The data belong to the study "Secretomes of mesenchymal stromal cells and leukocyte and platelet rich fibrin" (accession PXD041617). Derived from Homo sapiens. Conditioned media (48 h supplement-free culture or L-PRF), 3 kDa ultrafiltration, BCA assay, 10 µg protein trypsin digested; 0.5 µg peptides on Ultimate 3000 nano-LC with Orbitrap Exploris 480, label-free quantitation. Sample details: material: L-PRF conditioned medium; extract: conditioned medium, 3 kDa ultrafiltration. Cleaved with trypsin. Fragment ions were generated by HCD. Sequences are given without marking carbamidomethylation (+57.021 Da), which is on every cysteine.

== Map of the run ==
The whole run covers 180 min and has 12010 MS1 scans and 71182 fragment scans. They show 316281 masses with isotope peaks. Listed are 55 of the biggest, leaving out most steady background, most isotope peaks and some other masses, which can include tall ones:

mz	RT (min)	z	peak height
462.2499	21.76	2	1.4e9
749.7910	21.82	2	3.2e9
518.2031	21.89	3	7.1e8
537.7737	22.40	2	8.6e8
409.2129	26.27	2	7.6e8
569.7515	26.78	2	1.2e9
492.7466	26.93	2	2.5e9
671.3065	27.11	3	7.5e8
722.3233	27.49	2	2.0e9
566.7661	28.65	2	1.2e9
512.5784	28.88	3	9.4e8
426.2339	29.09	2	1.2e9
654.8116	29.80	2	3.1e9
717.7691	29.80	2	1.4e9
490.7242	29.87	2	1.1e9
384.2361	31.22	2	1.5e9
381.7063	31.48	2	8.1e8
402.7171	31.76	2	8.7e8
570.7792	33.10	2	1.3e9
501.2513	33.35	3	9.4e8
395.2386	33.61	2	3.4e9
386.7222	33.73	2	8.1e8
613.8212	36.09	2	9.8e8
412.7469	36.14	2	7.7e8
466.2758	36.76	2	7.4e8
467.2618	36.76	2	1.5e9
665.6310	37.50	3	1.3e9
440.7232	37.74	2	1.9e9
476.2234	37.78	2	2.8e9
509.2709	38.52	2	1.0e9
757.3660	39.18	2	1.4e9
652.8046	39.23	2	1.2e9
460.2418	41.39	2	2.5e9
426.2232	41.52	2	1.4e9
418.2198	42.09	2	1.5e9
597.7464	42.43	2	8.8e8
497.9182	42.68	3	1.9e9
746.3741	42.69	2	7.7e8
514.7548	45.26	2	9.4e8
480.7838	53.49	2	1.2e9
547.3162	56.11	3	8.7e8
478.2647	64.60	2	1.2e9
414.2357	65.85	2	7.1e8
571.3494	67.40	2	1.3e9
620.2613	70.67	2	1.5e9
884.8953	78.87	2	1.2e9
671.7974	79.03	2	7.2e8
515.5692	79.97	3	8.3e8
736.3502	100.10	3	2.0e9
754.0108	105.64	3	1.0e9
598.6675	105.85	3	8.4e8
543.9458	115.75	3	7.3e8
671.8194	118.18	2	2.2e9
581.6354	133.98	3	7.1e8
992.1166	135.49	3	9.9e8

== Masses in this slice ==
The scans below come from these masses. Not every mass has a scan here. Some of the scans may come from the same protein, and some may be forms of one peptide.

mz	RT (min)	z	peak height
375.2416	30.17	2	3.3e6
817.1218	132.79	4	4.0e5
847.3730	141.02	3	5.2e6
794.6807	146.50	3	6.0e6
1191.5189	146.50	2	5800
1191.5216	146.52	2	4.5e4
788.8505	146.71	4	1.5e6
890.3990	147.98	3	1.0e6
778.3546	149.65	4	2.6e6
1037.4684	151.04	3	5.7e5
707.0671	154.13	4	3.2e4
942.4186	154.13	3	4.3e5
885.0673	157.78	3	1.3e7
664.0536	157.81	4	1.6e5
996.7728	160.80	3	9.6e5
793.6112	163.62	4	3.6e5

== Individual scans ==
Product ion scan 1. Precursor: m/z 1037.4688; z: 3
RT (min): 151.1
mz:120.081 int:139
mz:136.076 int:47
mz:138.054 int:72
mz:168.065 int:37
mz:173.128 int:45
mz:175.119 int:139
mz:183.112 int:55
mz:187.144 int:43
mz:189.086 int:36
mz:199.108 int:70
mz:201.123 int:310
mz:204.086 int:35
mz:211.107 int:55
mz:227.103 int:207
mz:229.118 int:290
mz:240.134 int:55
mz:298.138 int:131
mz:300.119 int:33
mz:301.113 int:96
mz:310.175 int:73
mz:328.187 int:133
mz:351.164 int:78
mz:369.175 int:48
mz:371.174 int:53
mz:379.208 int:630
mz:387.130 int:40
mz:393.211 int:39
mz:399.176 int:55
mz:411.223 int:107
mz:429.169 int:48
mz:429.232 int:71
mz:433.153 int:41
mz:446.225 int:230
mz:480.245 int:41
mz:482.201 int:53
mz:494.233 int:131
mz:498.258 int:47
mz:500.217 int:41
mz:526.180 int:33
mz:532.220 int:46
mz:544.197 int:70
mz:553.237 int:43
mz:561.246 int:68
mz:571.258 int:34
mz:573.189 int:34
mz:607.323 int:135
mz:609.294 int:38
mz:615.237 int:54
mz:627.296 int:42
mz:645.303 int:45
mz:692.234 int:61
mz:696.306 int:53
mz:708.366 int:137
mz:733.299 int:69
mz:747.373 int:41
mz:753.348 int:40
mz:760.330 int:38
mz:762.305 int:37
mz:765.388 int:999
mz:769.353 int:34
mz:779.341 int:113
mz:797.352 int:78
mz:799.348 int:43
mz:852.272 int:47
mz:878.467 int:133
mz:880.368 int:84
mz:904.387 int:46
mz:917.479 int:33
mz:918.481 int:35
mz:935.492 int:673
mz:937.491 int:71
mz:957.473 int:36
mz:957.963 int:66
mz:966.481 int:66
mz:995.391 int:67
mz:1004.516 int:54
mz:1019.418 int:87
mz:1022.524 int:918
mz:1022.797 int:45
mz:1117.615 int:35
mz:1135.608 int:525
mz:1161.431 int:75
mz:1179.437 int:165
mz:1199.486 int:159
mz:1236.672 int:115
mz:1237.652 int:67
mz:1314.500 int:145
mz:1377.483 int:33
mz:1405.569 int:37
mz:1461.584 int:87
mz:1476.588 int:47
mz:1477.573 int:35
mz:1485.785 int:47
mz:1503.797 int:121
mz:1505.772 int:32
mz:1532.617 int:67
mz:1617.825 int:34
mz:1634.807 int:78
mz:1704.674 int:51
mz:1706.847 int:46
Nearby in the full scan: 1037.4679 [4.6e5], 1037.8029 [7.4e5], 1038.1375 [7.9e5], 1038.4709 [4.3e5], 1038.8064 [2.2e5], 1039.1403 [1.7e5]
Labelled peaks: no ion series assigned
Suggested sequence: not identified

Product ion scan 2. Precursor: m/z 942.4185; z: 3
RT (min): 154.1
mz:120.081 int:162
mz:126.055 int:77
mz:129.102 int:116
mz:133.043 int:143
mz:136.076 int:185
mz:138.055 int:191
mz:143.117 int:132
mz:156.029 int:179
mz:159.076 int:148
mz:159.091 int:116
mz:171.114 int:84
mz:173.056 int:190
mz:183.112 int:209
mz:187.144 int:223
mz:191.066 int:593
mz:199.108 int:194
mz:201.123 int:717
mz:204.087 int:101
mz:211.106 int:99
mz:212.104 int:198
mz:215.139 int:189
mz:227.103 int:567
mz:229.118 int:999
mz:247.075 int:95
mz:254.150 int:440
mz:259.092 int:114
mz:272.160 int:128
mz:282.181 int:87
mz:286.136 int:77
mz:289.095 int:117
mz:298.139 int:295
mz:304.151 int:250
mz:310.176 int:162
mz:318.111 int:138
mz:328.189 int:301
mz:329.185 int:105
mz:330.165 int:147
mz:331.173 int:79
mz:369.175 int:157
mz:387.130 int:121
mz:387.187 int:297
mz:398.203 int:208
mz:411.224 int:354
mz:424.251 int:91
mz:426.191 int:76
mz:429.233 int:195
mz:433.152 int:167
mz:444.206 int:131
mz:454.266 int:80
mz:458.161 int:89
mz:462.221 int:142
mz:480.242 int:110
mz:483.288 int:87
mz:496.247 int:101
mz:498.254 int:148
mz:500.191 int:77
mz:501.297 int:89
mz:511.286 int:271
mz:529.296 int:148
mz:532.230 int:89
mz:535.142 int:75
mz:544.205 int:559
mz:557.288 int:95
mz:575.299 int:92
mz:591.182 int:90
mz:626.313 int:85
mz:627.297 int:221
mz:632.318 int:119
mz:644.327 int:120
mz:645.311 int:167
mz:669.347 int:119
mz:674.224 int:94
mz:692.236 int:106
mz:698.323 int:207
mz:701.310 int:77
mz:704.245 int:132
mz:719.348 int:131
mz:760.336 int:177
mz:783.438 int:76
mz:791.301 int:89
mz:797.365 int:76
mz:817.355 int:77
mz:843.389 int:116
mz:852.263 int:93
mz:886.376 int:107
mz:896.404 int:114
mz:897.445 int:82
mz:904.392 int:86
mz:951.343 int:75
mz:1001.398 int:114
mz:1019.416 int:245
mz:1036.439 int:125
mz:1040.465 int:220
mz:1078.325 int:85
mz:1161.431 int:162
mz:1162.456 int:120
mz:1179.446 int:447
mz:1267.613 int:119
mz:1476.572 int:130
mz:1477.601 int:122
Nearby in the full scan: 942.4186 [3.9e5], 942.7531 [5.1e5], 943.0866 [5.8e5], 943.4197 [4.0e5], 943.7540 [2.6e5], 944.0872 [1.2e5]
Labelled peaks:
  229.118 b2
  201.123 a2
  191.066 y2
  227.103 internal PE
  544.205 internal PEAMD
  1179.446 b11
  254.150 internal LGT-H2O
  411.224 b4-H2O
  328.189 b3
  387.187 y4-H2O
  298.139 internal PEA
  304.151 y3
  1019.416 b10
  187.144 internal TL-CO
  627.297 b6-H2O
  429.233 b4
  199.108 internal PE-CO
  173.056 y2-H2O
  215.139 internal TL
  760.336 b7
  645.311 b6
  310.176 b3-H2O
  1161.431 b11-H2O
  159.076 internal GT
  498.254 b5-H2O
  330.165 internal TLD
  133.043 imm C(cam)
  462.221 y5
  318.111 internal AMD
  143.117 internal LG-CO
  444.206 y5-H2O
  719.348 y8
  1476.572 b14
  272.160 internal LGT
  387.130 internal CPE
  632.318 y7
  1001.398 b10-H2O
  886.376 b9-H2O
  211.106 b2-H2O
  557.288 y6-H2O
  247.075 internal MD
  575.299 y6
  904.392 b9
  171.114 internal LG
  817.355 b8
  286.136 y3-H2O
Suggested sequence: EVVTSEDGSDCPEAMDLGTLSGIGTLDG
How sure: 0.99

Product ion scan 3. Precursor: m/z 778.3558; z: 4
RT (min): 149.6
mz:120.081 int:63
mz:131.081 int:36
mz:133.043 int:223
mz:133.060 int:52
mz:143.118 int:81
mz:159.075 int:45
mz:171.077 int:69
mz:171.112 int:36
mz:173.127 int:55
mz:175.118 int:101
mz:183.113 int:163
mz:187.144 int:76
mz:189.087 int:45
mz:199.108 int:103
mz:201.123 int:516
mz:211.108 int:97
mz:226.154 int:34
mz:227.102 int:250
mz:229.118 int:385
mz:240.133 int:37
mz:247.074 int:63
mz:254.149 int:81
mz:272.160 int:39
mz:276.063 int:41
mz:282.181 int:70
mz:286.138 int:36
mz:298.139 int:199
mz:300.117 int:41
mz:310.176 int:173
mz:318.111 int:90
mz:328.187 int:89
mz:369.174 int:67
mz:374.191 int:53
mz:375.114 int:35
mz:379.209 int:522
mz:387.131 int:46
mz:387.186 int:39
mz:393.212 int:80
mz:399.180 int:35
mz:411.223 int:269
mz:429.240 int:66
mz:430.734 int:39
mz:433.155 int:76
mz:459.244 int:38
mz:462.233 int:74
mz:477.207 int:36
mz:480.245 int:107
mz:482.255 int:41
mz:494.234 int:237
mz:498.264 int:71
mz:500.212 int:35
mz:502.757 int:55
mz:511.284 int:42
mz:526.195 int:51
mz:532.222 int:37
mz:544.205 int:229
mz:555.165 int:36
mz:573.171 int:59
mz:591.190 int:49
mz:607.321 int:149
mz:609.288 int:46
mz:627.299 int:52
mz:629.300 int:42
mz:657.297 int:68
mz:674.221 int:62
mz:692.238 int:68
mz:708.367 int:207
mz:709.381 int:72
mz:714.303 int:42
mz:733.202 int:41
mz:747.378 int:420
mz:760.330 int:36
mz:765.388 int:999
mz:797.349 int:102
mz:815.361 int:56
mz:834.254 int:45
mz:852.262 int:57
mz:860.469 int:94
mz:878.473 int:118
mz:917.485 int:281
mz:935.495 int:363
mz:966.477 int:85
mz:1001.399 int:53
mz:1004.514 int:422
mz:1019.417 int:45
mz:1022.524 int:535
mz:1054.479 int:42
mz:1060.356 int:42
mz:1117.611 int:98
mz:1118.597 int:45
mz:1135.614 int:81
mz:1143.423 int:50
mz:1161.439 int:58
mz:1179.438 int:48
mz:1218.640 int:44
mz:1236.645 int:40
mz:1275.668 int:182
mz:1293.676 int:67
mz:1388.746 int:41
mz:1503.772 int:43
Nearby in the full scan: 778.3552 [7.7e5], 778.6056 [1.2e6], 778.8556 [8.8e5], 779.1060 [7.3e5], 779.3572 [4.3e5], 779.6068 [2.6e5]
Labelled peaks: no ion series assigned
Suggested sequence: no peptide assigned

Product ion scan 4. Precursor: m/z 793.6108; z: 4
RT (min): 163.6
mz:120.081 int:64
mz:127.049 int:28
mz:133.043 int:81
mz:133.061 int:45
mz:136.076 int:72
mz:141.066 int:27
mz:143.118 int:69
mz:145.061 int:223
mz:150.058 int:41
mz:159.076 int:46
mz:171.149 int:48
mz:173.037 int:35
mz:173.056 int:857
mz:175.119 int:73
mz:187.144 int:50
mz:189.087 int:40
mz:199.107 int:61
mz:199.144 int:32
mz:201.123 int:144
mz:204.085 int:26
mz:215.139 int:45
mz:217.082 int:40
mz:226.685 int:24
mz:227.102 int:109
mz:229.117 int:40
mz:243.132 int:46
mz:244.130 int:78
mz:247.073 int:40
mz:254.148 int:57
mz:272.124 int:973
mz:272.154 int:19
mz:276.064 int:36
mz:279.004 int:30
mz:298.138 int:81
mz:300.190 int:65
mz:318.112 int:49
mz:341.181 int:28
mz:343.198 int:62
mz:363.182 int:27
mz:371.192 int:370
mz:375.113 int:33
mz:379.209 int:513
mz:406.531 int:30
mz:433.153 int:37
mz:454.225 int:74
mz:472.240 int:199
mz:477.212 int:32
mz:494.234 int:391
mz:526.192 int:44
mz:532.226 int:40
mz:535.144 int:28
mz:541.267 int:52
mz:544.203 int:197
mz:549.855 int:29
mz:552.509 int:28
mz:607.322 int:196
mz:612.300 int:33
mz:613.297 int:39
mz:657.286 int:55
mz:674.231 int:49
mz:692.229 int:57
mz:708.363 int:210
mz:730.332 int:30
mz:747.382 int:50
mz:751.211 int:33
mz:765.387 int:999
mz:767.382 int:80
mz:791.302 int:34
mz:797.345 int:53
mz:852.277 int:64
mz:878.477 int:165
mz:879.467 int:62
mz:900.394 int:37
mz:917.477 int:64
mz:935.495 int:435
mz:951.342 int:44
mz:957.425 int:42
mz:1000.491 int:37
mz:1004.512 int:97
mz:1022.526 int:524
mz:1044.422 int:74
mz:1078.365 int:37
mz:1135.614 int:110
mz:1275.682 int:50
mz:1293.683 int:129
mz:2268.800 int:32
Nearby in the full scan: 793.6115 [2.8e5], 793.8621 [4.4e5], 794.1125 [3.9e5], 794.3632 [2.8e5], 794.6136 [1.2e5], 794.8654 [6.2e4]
Labelled peaks:
  765.387 y7
  272.124 b2
  173.056 b1
  1022.526 y10
  379.209 y3
  935.495 y9
  494.234 y4
  371.192 b3
  145.061 a1
  708.363 y6
  472.240 b4
  544.203 internal PEAMD
  607.322 y5
  878.477 y8
  201.123 internal VT
  1293.683 y13
  1135.614 y11
  227.102 internal PE
  1004.512 y10-H2O
  298.138 internal PEA
  133.043 imm C(cam)
  244.130 a2
  454.225 b4-H2O
  1044.422 b10-H2O
  175.119 y1
  300.190 internal VVT
  120.081 imm F
  917.477 y9-H2O
  343.198 a3
  199.107 internal PE-CO
  541.267 b5-H2O
  187.144 internal TL-CO
  747.382 y7-H2O
  1275.682 y13-H2O
  318.112 internal AMD
  171.149 internal VV-CO
  159.076 internal GT
  215.139 internal TL
  247.073 internal MD
  189.087 internal TS
  217.082 internal SE
  229.117 internal DL
  433.153 internal TSED
  276.064 internal DC
  375.113 internal DGSD
  477.212 y4-NH3
  199.144 internal VV
  141.066 internal GT-H2O
Suggested sequence: (carb)-EVVTSEDGSDCPEAMDLGTLSGIGTLDGFR
How sure: 0.90

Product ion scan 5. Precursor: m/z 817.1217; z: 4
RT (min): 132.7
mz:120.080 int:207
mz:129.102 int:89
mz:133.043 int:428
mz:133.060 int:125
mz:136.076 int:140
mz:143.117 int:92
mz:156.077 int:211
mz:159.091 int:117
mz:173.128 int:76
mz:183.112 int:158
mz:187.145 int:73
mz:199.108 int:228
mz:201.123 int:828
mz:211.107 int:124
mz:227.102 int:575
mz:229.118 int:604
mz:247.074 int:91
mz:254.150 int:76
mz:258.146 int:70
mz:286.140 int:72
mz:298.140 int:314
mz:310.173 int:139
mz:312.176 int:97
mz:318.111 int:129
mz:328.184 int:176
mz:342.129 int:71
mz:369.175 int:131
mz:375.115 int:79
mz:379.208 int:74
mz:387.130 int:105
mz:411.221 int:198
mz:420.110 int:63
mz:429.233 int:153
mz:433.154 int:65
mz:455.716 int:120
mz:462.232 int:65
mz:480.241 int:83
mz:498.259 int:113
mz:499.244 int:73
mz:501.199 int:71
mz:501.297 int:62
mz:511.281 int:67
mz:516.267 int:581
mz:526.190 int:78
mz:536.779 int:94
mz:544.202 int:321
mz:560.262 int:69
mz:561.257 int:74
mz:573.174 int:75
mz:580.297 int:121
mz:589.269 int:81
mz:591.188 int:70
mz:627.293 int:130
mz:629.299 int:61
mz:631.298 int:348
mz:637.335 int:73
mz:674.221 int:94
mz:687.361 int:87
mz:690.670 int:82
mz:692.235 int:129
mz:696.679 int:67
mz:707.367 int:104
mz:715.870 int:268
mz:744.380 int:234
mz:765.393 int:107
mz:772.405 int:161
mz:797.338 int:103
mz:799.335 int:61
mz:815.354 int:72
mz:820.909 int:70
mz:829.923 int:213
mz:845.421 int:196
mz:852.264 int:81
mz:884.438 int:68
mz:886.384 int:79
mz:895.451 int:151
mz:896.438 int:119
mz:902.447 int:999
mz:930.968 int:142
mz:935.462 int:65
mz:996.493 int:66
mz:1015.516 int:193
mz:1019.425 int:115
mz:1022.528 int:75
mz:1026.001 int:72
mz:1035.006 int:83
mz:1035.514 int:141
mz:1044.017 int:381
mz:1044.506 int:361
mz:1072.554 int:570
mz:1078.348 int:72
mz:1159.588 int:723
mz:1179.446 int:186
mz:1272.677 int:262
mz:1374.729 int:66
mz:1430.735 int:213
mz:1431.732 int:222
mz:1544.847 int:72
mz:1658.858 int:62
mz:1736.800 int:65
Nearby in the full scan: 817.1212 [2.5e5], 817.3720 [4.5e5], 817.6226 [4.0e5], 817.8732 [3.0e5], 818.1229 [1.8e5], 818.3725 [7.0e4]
Compared with scan 2, this peptide measures about 440.22 Da heavier. The peaks in common include scan 2's b2, b3, b4, b10 and b11. Moved by the same mass: scan 2's y2 to 631.298 (y5 here), y3 to 744.380 (y6 here), y5 to 902.447 (y8 here), y6 to 1015.516 (y9 here), y7 to 1072.554 (y10 here).
Labelled peaks:
  902.447 y8
  201.123 a2
  1159.588 y11
  229.118 b2
  516.267 b5
  227.102 internal PE
  1072.554 y10
  133.043 imm C(cam)
  1044.017 y20²⁺
  631.298 y5
  298.140 internal PEA
  715.870 y14²⁺
  1272.677 y12
  744.380 y6
  199.108 internal PE-CO
  1431.732 y14 13C
  829.923 y16²⁺
  1430.735 y14
  156.077 y1
  120.080 imm F
  411.221 b4-H2O
  845.421 y7
  1015.516 y9
  1179.446 b11
  328.184 b3
  772.405 y15²⁺
  429.233 b4
  895.451 y17²⁺
  930.968 y18²⁺
  1035.514 y20-NH3²⁺
  310.173 b3-H2O
  627.293 b6-H2O
  318.111 internal AMD
  211.107 y5³⁺
  580.297 y11²⁺
  1019.425 b10
  498.259 b5-H2O
  387.130 internal CPE
  707.367 y14-NH3²⁺
  312.176 y2
  536.779 y10²⁺
  247.074 internal MD
  687.361 y13²⁺
  1035.006 y20-H2O²⁺
  375.115 internal DGSD
  886.384 b9-H2O
  499.244 y4-NH3
  286.140 internal DLG
  258.146 internal LSG
  820.909 y16-H2O²⁺
  884.438 y8-H2O
  433.154 internal TSED
  1658.858 y16
  799.335 b8-H2O
Suggested sequence: EVVTSEDGSDCPEAMDLGTLSGIGTLDGFRH
How sure: 0.99

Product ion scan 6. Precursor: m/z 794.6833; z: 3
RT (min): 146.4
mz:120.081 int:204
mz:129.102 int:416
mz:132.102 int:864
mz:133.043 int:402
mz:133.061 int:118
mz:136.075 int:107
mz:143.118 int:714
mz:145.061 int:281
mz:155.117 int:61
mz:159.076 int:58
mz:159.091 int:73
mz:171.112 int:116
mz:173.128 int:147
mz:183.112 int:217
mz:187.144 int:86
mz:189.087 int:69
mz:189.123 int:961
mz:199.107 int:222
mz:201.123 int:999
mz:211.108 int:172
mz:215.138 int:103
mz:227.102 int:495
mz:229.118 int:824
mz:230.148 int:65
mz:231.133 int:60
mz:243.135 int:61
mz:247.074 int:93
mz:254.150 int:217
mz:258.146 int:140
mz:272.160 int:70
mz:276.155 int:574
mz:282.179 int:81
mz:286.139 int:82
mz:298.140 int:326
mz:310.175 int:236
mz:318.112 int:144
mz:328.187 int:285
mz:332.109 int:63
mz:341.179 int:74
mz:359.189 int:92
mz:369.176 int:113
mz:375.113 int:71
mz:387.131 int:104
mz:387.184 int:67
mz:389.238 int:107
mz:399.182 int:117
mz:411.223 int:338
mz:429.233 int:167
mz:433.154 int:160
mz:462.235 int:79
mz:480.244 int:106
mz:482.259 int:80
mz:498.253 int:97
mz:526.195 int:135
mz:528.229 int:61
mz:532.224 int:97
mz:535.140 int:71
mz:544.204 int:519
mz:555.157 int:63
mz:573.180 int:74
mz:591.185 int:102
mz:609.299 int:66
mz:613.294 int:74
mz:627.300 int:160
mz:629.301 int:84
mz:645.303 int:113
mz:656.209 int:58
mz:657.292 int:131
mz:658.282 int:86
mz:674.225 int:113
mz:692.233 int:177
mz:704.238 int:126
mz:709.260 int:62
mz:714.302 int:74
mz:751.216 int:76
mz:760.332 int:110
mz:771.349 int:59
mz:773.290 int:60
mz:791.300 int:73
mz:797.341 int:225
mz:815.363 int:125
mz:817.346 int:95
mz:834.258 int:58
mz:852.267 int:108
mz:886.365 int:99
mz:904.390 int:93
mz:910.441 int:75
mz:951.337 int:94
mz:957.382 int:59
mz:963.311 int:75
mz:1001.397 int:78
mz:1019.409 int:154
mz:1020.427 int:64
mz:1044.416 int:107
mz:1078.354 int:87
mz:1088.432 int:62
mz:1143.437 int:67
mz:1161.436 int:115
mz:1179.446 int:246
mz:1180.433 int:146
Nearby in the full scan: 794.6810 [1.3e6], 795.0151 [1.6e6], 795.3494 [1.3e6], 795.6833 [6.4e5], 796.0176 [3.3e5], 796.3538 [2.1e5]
Compared with scan 2, this peptide measures about 443.21 Da lighter. The peaks in common include scan 2's b3, b4, b6, b7, b8, b9, b10 and b11.
Labelled peaks:
  201.123 a2
  189.123 y2
  132.102 y1
  229.118 b2
  276.155 y3
  544.204 internal PEAMD
  227.102 internal PE
  133.043 imm C(cam)
  411.223 b4-H2O
  298.140 internal PEA
  328.187 b3
  145.061 internal GS
  1179.446 b11
  310.175 b3-H2O
  199.107 internal PE-CO
  254.150 internal LGT-H2O
  211.108 b2-H2O
  429.233 b4
  433.154 internal TSED
  627.300 b6-H2O
  1019.409 b10
  318.112 internal AMD
  258.146 y3-H2O
  657.292 internal PEAMDL
  171.112 y2-H2O
  1161.436 b11-H2O
  645.303 b6
  760.332 b7
  389.238 y4
  387.131 internal CPE
  215.138 internal TL
  498.253 b5-H2O
  817.346 b8
  247.074 internal MD
  904.390 b9
  359.189 internal GTLS
  187.144 internal TL-CO
  286.139 internal DLG
  1001.397 b10-H2O
  375.113 internal DGSD
  272.160 internal LGT
  189.087 internal TS
  387.184 internal DLGT
  332.109 internal SED
  159.076 internal GT
Suggested sequence: EVVTSEDGSDCPEAMDLGTLSGI
How sure: 0.99

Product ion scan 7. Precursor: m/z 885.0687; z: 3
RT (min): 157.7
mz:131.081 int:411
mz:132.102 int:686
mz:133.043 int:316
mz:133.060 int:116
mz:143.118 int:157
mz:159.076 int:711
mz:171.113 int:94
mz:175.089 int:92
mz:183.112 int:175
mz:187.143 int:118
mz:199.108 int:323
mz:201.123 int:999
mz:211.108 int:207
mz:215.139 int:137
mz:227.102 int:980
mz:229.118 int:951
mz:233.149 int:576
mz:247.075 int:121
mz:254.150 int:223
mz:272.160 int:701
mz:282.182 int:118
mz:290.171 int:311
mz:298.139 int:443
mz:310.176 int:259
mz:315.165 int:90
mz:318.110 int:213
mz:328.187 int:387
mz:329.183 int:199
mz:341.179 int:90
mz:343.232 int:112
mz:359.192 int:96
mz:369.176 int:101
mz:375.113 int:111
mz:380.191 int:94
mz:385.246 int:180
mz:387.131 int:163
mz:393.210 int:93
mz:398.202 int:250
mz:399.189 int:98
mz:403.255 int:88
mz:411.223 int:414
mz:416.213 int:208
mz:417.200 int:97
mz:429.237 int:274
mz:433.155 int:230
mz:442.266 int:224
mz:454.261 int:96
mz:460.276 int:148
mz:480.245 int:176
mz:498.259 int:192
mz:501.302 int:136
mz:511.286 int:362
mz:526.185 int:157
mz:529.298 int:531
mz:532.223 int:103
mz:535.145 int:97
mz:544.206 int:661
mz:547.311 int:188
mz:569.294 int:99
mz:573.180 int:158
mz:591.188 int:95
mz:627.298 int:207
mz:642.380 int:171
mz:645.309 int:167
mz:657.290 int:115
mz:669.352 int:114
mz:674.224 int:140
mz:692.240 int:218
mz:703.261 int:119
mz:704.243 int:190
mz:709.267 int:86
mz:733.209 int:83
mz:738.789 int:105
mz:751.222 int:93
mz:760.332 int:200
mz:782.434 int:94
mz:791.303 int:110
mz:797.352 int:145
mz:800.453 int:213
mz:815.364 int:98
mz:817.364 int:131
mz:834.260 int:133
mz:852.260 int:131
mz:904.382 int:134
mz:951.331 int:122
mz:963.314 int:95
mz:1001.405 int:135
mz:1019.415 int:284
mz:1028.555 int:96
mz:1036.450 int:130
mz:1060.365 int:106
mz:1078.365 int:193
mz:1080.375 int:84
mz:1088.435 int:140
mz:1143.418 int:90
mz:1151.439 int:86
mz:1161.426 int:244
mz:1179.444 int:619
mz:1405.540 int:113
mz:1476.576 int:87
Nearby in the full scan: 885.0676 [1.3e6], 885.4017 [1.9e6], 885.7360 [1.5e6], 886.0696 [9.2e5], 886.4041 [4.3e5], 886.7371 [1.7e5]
Against scan 2, this peptide measures about 172.05 Da lighter. The peaks in common include that scan's b4, b6, b7, b8, b9, b10, b11 and b14. Moved by the same mass: that scan's y3 to 132.102 (y1 here), y5 to 290.171 (y3 here), y6 to 403.255 (y4 here), y7 to 460.276 (y5 here), y8 to 547.311 (y6 here).
Labelled peaks:
  201.123 a2
  227.102 internal PE
  229.118 b2
  159.076 internal GT
  272.160 y3-H2O
  132.102 y1
  544.206 internal PEAMD
  1179.444 b11
  233.149 y2
  529.298 y6-H2O
  298.139 internal PEA
  411.223 b4-H2O
  131.081 internal GT-CO
  328.187 b3
  199.108 internal PE-CO
  133.043 imm C(cam)
  290.171 y3
  1019.415 b10
  429.237 b4
  310.176 b3-H2O
  1161.426 b11-H2O
  433.155 internal TSED
  442.266 y5-H2O
  318.110 internal AMD
  800.453 y9-H2O
  627.298 b6-H2O
  211.108 b2-H2O
  760.332 b7
  329.183 internal GIGT
  498.259 b5-H2O
  547.311 y6
  385.246 y4-H2O
  642.380 y7-H2O
  645.309 b6
  387.131 internal CPE
  143.118 internal LG-CO
  460.276 y5
  215.139 y2-H2O
  1001.405 b10-H2O
  904.382 b9
  817.364 b8
  247.075 internal MD
  657.290 internal PEAMDL
  1405.540 b13
  375.113 internal DGSD
  417.200 internal VTSE
  359.192 internal GTLS
  1028.555 y11-H2O
  171.113 internal LG
  315.165 internal SGIG
  403.255 y4
  1476.576 b14
Suggested sequence: EVVTSEDGSDCPEAMDLGTLSGIGTL
How sure: 0.99

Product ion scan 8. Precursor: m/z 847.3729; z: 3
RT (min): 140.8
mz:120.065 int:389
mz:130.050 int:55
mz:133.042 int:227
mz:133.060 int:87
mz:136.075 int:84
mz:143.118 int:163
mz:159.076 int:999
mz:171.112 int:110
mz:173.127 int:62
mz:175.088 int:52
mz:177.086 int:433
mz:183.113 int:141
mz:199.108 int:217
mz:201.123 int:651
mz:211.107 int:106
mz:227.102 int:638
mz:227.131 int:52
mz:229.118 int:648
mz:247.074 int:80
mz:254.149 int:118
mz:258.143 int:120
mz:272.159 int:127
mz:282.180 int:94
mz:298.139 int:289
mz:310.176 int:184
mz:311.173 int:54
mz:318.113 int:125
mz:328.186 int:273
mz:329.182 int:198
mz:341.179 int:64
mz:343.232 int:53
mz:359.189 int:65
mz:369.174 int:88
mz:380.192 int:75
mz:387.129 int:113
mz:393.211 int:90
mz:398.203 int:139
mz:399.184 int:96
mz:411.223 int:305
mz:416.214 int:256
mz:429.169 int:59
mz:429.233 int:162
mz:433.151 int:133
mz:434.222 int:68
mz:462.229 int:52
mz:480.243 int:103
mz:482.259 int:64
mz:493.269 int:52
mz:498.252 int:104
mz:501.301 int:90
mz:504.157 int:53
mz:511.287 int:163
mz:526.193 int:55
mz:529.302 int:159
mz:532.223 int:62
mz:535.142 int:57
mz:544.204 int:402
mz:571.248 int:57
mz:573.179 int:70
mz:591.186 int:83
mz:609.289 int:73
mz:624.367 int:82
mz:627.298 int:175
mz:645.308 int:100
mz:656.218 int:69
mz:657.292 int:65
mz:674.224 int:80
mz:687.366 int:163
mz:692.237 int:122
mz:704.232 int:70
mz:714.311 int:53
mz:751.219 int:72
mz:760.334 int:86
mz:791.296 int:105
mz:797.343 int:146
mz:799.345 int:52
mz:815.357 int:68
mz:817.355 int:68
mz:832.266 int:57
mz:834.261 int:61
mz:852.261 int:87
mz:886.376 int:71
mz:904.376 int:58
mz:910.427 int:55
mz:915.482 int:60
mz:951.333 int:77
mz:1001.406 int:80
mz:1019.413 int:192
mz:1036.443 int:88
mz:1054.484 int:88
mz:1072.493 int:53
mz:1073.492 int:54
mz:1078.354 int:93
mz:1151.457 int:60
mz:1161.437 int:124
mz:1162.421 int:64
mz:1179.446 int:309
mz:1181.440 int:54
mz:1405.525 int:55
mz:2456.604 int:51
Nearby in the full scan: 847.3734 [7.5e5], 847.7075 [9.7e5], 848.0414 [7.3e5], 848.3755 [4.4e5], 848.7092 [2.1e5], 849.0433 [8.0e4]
Compared with scan 7, the neutral mass is about 113.09 Da lighter. Shared peaks include scan 7's b2, b3, b4, b6, b7, b8, b10 and b11. Shifted by that mass: scan 7's y2 to 120.065 (y1 here), y3 to 177.086 (y2 here), y6 to 434.222 (y5 here).
Labelled peaks:
  159.076 y2-H2O
  201.123 a2
  229.118 b2
  227.102 internal PE
  177.086 y2
  544.204 internal PEAMD
  120.065 y1
  1179.446 b11
  411.223 b4-H2O
  298.139 internal PEA
  328.186 b3
  416.214 y5-H2O
  133.042 imm C(cam)
  199.108 internal PE-CO
  329.182 y4-H2O
  1019.413 b10
  310.176 b3-H2O
  627.298 b6-H2O
  143.118 internal LG-CO
  687.366 y8-H2O
  429.233 b4
  272.159 y3-H2O
  318.113 internal AMD
  1161.437 b11-H2O
  258.143 internal LSG
  387.129 internal CPE
  171.112 internal LG
  211.107 b2-H2O
  498.252 b5-H2O
  645.308 b6
  760.334 b7
  247.074 internal MD
  1001.406 b10-H2O
  886.376 b9-H2O
  434.222 y5
  817.355 b8
  657.292 internal PEAMDL
  359.189 internal GTLS
  915.482 y10-H2O
  799.345 b8-H2O
Suggested sequence: EVVTSEDGSDCPEAMDLGTLSGIGT
How sure: 0.99

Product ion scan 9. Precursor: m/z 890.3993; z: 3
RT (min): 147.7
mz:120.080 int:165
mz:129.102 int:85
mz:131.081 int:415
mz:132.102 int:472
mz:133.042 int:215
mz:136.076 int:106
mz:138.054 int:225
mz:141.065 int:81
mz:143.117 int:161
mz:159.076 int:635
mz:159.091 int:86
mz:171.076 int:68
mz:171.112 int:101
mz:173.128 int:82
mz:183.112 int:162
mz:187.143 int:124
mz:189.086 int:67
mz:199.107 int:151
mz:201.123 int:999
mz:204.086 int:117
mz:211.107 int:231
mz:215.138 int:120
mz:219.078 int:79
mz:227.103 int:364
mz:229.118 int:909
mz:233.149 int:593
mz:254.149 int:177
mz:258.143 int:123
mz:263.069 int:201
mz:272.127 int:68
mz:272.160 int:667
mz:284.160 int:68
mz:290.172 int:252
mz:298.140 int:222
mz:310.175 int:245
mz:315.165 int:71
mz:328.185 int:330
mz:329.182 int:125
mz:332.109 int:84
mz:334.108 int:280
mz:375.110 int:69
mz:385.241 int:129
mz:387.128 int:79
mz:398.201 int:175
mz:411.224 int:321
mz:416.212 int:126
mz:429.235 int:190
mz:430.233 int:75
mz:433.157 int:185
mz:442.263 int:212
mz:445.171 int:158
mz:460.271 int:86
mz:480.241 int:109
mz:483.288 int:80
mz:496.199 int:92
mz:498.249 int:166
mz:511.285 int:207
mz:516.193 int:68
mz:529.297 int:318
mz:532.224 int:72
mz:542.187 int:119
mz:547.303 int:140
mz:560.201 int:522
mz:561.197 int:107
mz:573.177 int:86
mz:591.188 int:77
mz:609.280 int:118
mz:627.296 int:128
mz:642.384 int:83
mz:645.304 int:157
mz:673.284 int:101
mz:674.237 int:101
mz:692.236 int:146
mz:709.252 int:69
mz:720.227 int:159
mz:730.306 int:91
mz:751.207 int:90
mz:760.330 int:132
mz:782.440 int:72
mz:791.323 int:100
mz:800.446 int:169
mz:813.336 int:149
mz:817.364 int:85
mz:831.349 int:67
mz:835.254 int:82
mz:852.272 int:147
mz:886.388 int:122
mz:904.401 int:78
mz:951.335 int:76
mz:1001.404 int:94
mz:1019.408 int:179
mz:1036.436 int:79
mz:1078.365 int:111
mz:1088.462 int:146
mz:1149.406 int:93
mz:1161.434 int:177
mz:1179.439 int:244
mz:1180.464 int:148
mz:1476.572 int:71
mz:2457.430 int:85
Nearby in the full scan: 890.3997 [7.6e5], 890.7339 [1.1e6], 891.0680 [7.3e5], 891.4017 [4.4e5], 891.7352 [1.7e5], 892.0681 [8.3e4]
Against scan 7, this peptide measures about 15.99 Da heavier. Shared peaks include that scan's b10, b11, b14, y1, y2, y3, y5 and y6.
Labelled peaks:
  201.123 a2
  229.118 b2
  272.160 y3-H2O
  159.076 internal GT
  233.149 y2
  560.201 internal PEAM(ox)D
  132.102 y1
  131.081 internal GT-CO
  227.103 internal PE
  328.185 b3
  411.224 b4-H2O
  529.297 y6-H2O
  334.108 internal AM(ox)D
  290.172 y3
  310.175 b3-H2O
  1179.439 b11
  211.107 b2-H2O
  298.140 internal PEA
  133.042 imm C(cam)
  442.263 y5-H2O
  263.069 internal M(ox)D
  429.235 b4
  433.157 internal TSED
  1019.408 b10
  1161.434 b11-H2O
  800.446 y9-H2O
  498.249 b5-H2O
  143.117 internal LG-CO
  445.171 internal PEAM(ox)
  645.304 b6
  199.107 internal PE-CO
  547.303 y6
  760.330 b7
  385.241 y4-H2O
  627.296 b6-H2O
  329.182 internal GIGT
  258.143 internal LSG
  886.388 b9-H2O
  215.138 y2-H2O
  673.284 internal PEAM(ox)DL
  171.112 internal LG
  1001.404 b10-H2O
  460.271 y5
  817.364 b8
  332.109 internal SED
  642.384 y7-H2O
  141.065 internal GT-H2O
  219.078 internal AM(ox)
  904.401 b9
  1476.572 b14
  315.165 internal SGIG
  375.110 internal DGSD
  171.076 internal TS-H2O
  189.086 internal TS
Suggested sequence: EVVTSEDGSDCPEAM(ox)DLGTLSGIGTL
How sure: 0.98

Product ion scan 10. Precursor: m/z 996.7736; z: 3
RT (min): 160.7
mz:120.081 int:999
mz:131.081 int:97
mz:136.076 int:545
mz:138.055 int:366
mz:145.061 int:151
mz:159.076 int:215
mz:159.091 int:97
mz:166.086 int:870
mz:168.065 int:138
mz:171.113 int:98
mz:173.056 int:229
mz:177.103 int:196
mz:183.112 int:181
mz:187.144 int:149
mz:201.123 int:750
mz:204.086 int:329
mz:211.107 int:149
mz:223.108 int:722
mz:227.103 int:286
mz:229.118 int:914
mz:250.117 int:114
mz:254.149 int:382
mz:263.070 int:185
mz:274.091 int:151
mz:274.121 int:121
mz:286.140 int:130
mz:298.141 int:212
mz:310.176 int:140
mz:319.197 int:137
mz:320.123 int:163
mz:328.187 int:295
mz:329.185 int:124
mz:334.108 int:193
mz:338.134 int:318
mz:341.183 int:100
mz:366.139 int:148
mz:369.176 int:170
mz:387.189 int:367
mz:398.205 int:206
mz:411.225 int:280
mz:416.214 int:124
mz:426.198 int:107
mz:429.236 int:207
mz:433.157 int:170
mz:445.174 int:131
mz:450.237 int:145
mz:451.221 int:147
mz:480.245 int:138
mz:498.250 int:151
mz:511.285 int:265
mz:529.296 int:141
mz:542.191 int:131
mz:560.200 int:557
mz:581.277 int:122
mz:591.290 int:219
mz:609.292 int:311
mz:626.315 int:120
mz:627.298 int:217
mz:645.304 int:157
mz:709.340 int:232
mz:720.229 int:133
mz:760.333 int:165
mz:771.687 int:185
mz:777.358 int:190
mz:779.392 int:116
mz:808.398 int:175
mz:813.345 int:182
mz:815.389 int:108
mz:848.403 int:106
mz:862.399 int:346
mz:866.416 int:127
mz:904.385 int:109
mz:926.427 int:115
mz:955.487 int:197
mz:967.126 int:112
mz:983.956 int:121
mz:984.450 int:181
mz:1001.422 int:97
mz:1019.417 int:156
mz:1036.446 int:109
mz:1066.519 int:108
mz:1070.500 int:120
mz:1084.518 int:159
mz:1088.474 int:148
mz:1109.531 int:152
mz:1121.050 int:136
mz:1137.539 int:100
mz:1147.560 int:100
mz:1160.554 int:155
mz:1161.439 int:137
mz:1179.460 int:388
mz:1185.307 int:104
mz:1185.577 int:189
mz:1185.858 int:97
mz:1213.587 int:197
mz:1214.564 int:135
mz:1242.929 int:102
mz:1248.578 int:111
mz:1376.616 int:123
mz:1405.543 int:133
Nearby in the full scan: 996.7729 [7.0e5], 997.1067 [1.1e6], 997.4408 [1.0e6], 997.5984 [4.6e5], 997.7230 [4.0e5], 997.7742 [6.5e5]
Against scan 9, the neutral mass is about 319.12 Da heavier. Shared peaks include scan 9's b2, b3, b4, b6, b7, b9, b10 and b11. Moved by the same mass: scan 9's y1 to 451.221 (y4 here), y3 to 609.292 (y6 here), y5 to 779.392 (y8 here), y6 to 866.416 (y9 here).
Labelled peaks:
  120.081 imm F
  229.118 b2
  166.086 y1
  201.123 a2
  223.108 y2
  560.200 internal PEAM(ox)D
  1179.460 b11
  387.189 internal DLGT
  338.134 y3
  609.292 y6
  328.187 b3
  411.225 b4-H2O
  627.298 b6-H2O
  298.141 internal PEA
  429.236 b4
  334.108 internal AM(ox)D
  433.157 internal TSED
  760.333 b7
  320.123 y3-H2O
  645.304 b6
  1019.417 b10
  498.250 b5-H2O
  211.107 b2-H2O
  451.221 y4
  310.176 b3-H2O
  1161.439 b11-H2O
  1405.543 b13
  445.174 internal PEAM(ox)
  286.140 internal DLG
  866.416 y9
  779.392 y8
  904.385 b9
  848.403 y9-H2O
Suggested sequence: EVVTSEDGSDCPEAM(ox)DLGTLSGIGTLDGF
How sure: 0.98

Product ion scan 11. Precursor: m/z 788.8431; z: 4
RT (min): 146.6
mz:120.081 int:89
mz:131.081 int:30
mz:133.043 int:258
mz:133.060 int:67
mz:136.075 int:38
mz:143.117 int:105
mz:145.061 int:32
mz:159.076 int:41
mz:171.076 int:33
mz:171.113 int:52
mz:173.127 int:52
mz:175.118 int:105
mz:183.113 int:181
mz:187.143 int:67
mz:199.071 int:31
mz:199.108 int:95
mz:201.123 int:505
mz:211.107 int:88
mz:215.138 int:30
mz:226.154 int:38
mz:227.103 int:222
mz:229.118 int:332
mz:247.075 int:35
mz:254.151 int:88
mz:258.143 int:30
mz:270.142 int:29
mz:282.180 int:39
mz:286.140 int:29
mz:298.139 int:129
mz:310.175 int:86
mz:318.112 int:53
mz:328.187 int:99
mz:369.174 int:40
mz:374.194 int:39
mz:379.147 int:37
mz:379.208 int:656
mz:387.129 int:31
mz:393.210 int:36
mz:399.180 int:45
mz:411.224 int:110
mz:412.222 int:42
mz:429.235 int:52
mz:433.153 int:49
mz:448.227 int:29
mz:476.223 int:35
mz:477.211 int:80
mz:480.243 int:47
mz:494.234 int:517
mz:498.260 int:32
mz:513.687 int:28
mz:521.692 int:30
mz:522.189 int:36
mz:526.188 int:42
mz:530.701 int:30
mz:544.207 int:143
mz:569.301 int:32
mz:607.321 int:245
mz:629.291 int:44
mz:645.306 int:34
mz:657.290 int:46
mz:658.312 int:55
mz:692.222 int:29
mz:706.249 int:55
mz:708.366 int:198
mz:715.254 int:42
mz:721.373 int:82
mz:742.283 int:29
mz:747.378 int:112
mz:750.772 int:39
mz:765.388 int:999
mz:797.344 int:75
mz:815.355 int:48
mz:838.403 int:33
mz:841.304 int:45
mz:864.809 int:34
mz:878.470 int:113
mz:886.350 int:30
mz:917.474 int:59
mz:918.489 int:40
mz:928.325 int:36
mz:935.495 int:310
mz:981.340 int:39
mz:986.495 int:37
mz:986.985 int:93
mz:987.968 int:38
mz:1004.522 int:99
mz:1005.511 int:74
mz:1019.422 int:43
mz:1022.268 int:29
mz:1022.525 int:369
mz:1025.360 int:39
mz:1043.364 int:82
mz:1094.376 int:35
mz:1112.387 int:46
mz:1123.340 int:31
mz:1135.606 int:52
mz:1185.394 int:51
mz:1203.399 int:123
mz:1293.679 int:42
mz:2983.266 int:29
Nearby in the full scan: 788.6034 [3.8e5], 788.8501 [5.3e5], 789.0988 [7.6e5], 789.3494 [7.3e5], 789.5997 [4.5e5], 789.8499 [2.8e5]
Compared with scan 4, the neutral mass is about 19.07 Da lighter. Shared peaks include scan 4's y5, y6, y7, y8, y9, y10, y11 and y13.
Labelled peaks:
  765.388 y7
  379.208 y3
  494.234 y4
  201.123 a2
  1022.525 y10
  229.118 b2
  935.495 y9
  133.043 imm C(cam)
  607.321 y5
  227.103 internal PE
  708.366 y6
  544.207 internal PEAMD
  298.139 internal PEA
  1203.399 b11
  878.470 y8
  747.378 y7-H2O
  411.224 b4-H2O
  143.117 internal LG-CO
  175.118 y1
  328.187 b3
  1004.522 y10-H2O
  199.108 internal PE-CO
  120.081 imm F
  211.107 b2-H2O
  310.175 b3-H2O
  1043.364 b10
  477.211 y4-NH3
  187.143 internal TL-CO
  917.474 y9-H2O
  318.112 internal AMD
  429.235 b4
  1135.606 y11
  171.113 internal LG
  1185.394 b11-H2O
  433.153 internal TSED
  657.290 internal PEAMDL
  1293.679 y13
  159.076 internal GT
  1025.360 b10-H2O
  374.194 y7-H2O²⁺
  476.223 y4-H2O
  247.075 internal MD
  645.306 b6
  498.260 b5-H2O
  145.061 internal GS
  258.143 internal LSG
  215.138 internal TL
  131.081 internal GT-CO
  286.140 internal DLG
Suggested sequence: EVVTSEDGSDCPEAMDLGTLSGIGTLDGFR with an aluminium ion in place of three protons (+23.958 Da) (unlocalised)
How sure: 0.90

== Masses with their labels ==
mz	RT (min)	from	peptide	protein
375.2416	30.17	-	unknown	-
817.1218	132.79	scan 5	EVVTSEDGSDCPEAMDLGTLSGIGTLDGFRH	FGA
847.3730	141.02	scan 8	EVVTSEDGSDCPEAMDLGTLSGIGT	FGA
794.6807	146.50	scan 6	EVVTSEDGSDCPEAMDLGTLSGI	FGA
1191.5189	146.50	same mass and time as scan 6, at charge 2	EVVTSEDGSDCPEAMDLGTLSGI	FGA
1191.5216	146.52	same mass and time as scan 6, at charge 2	EVVTSEDGSDCPEAMDLGTLSGI	FGA
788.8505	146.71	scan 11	EVVTSEDGSDCPEAMDLGTLSGIGTLDGFR and an aluminium ion in place of three protons (+23.958 Da), position not fixed by the fragments	FGA
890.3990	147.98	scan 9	EVVTSEDGSDCPEAM(ox)DLGTLSGIGTL	FGA
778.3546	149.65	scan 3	unknown	-
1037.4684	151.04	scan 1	unknown	-
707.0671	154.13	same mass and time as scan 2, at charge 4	EVVTSEDGSDCPEAMDLGTLSGIGTLDG	FGA
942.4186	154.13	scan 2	EVVTSEDGSDCPEAMDLGTLSGIGTLDG	FGA
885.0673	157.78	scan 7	EVVTSEDGSDCPEAMDLGTLSGIGTL	FGA
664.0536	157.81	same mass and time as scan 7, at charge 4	EVVTSEDGSDCPEAMDLGTLSGIGTL	FGA
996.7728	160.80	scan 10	EVVTSEDGSDCPEAM(ox)DLGTLSGIGTLDGF	FGA
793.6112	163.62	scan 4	(carb)-EVVTSEDGSDCPEAMDLGTLSGIGTLDGFR	FGA

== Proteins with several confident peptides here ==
- Scans 2, 4, 5, 6, 7, 8, 9, 10 and 11: 7 peptides of Fibrinogen alpha chain (FGA, P02671). These scans cover residues 481-511 of its 866 residues.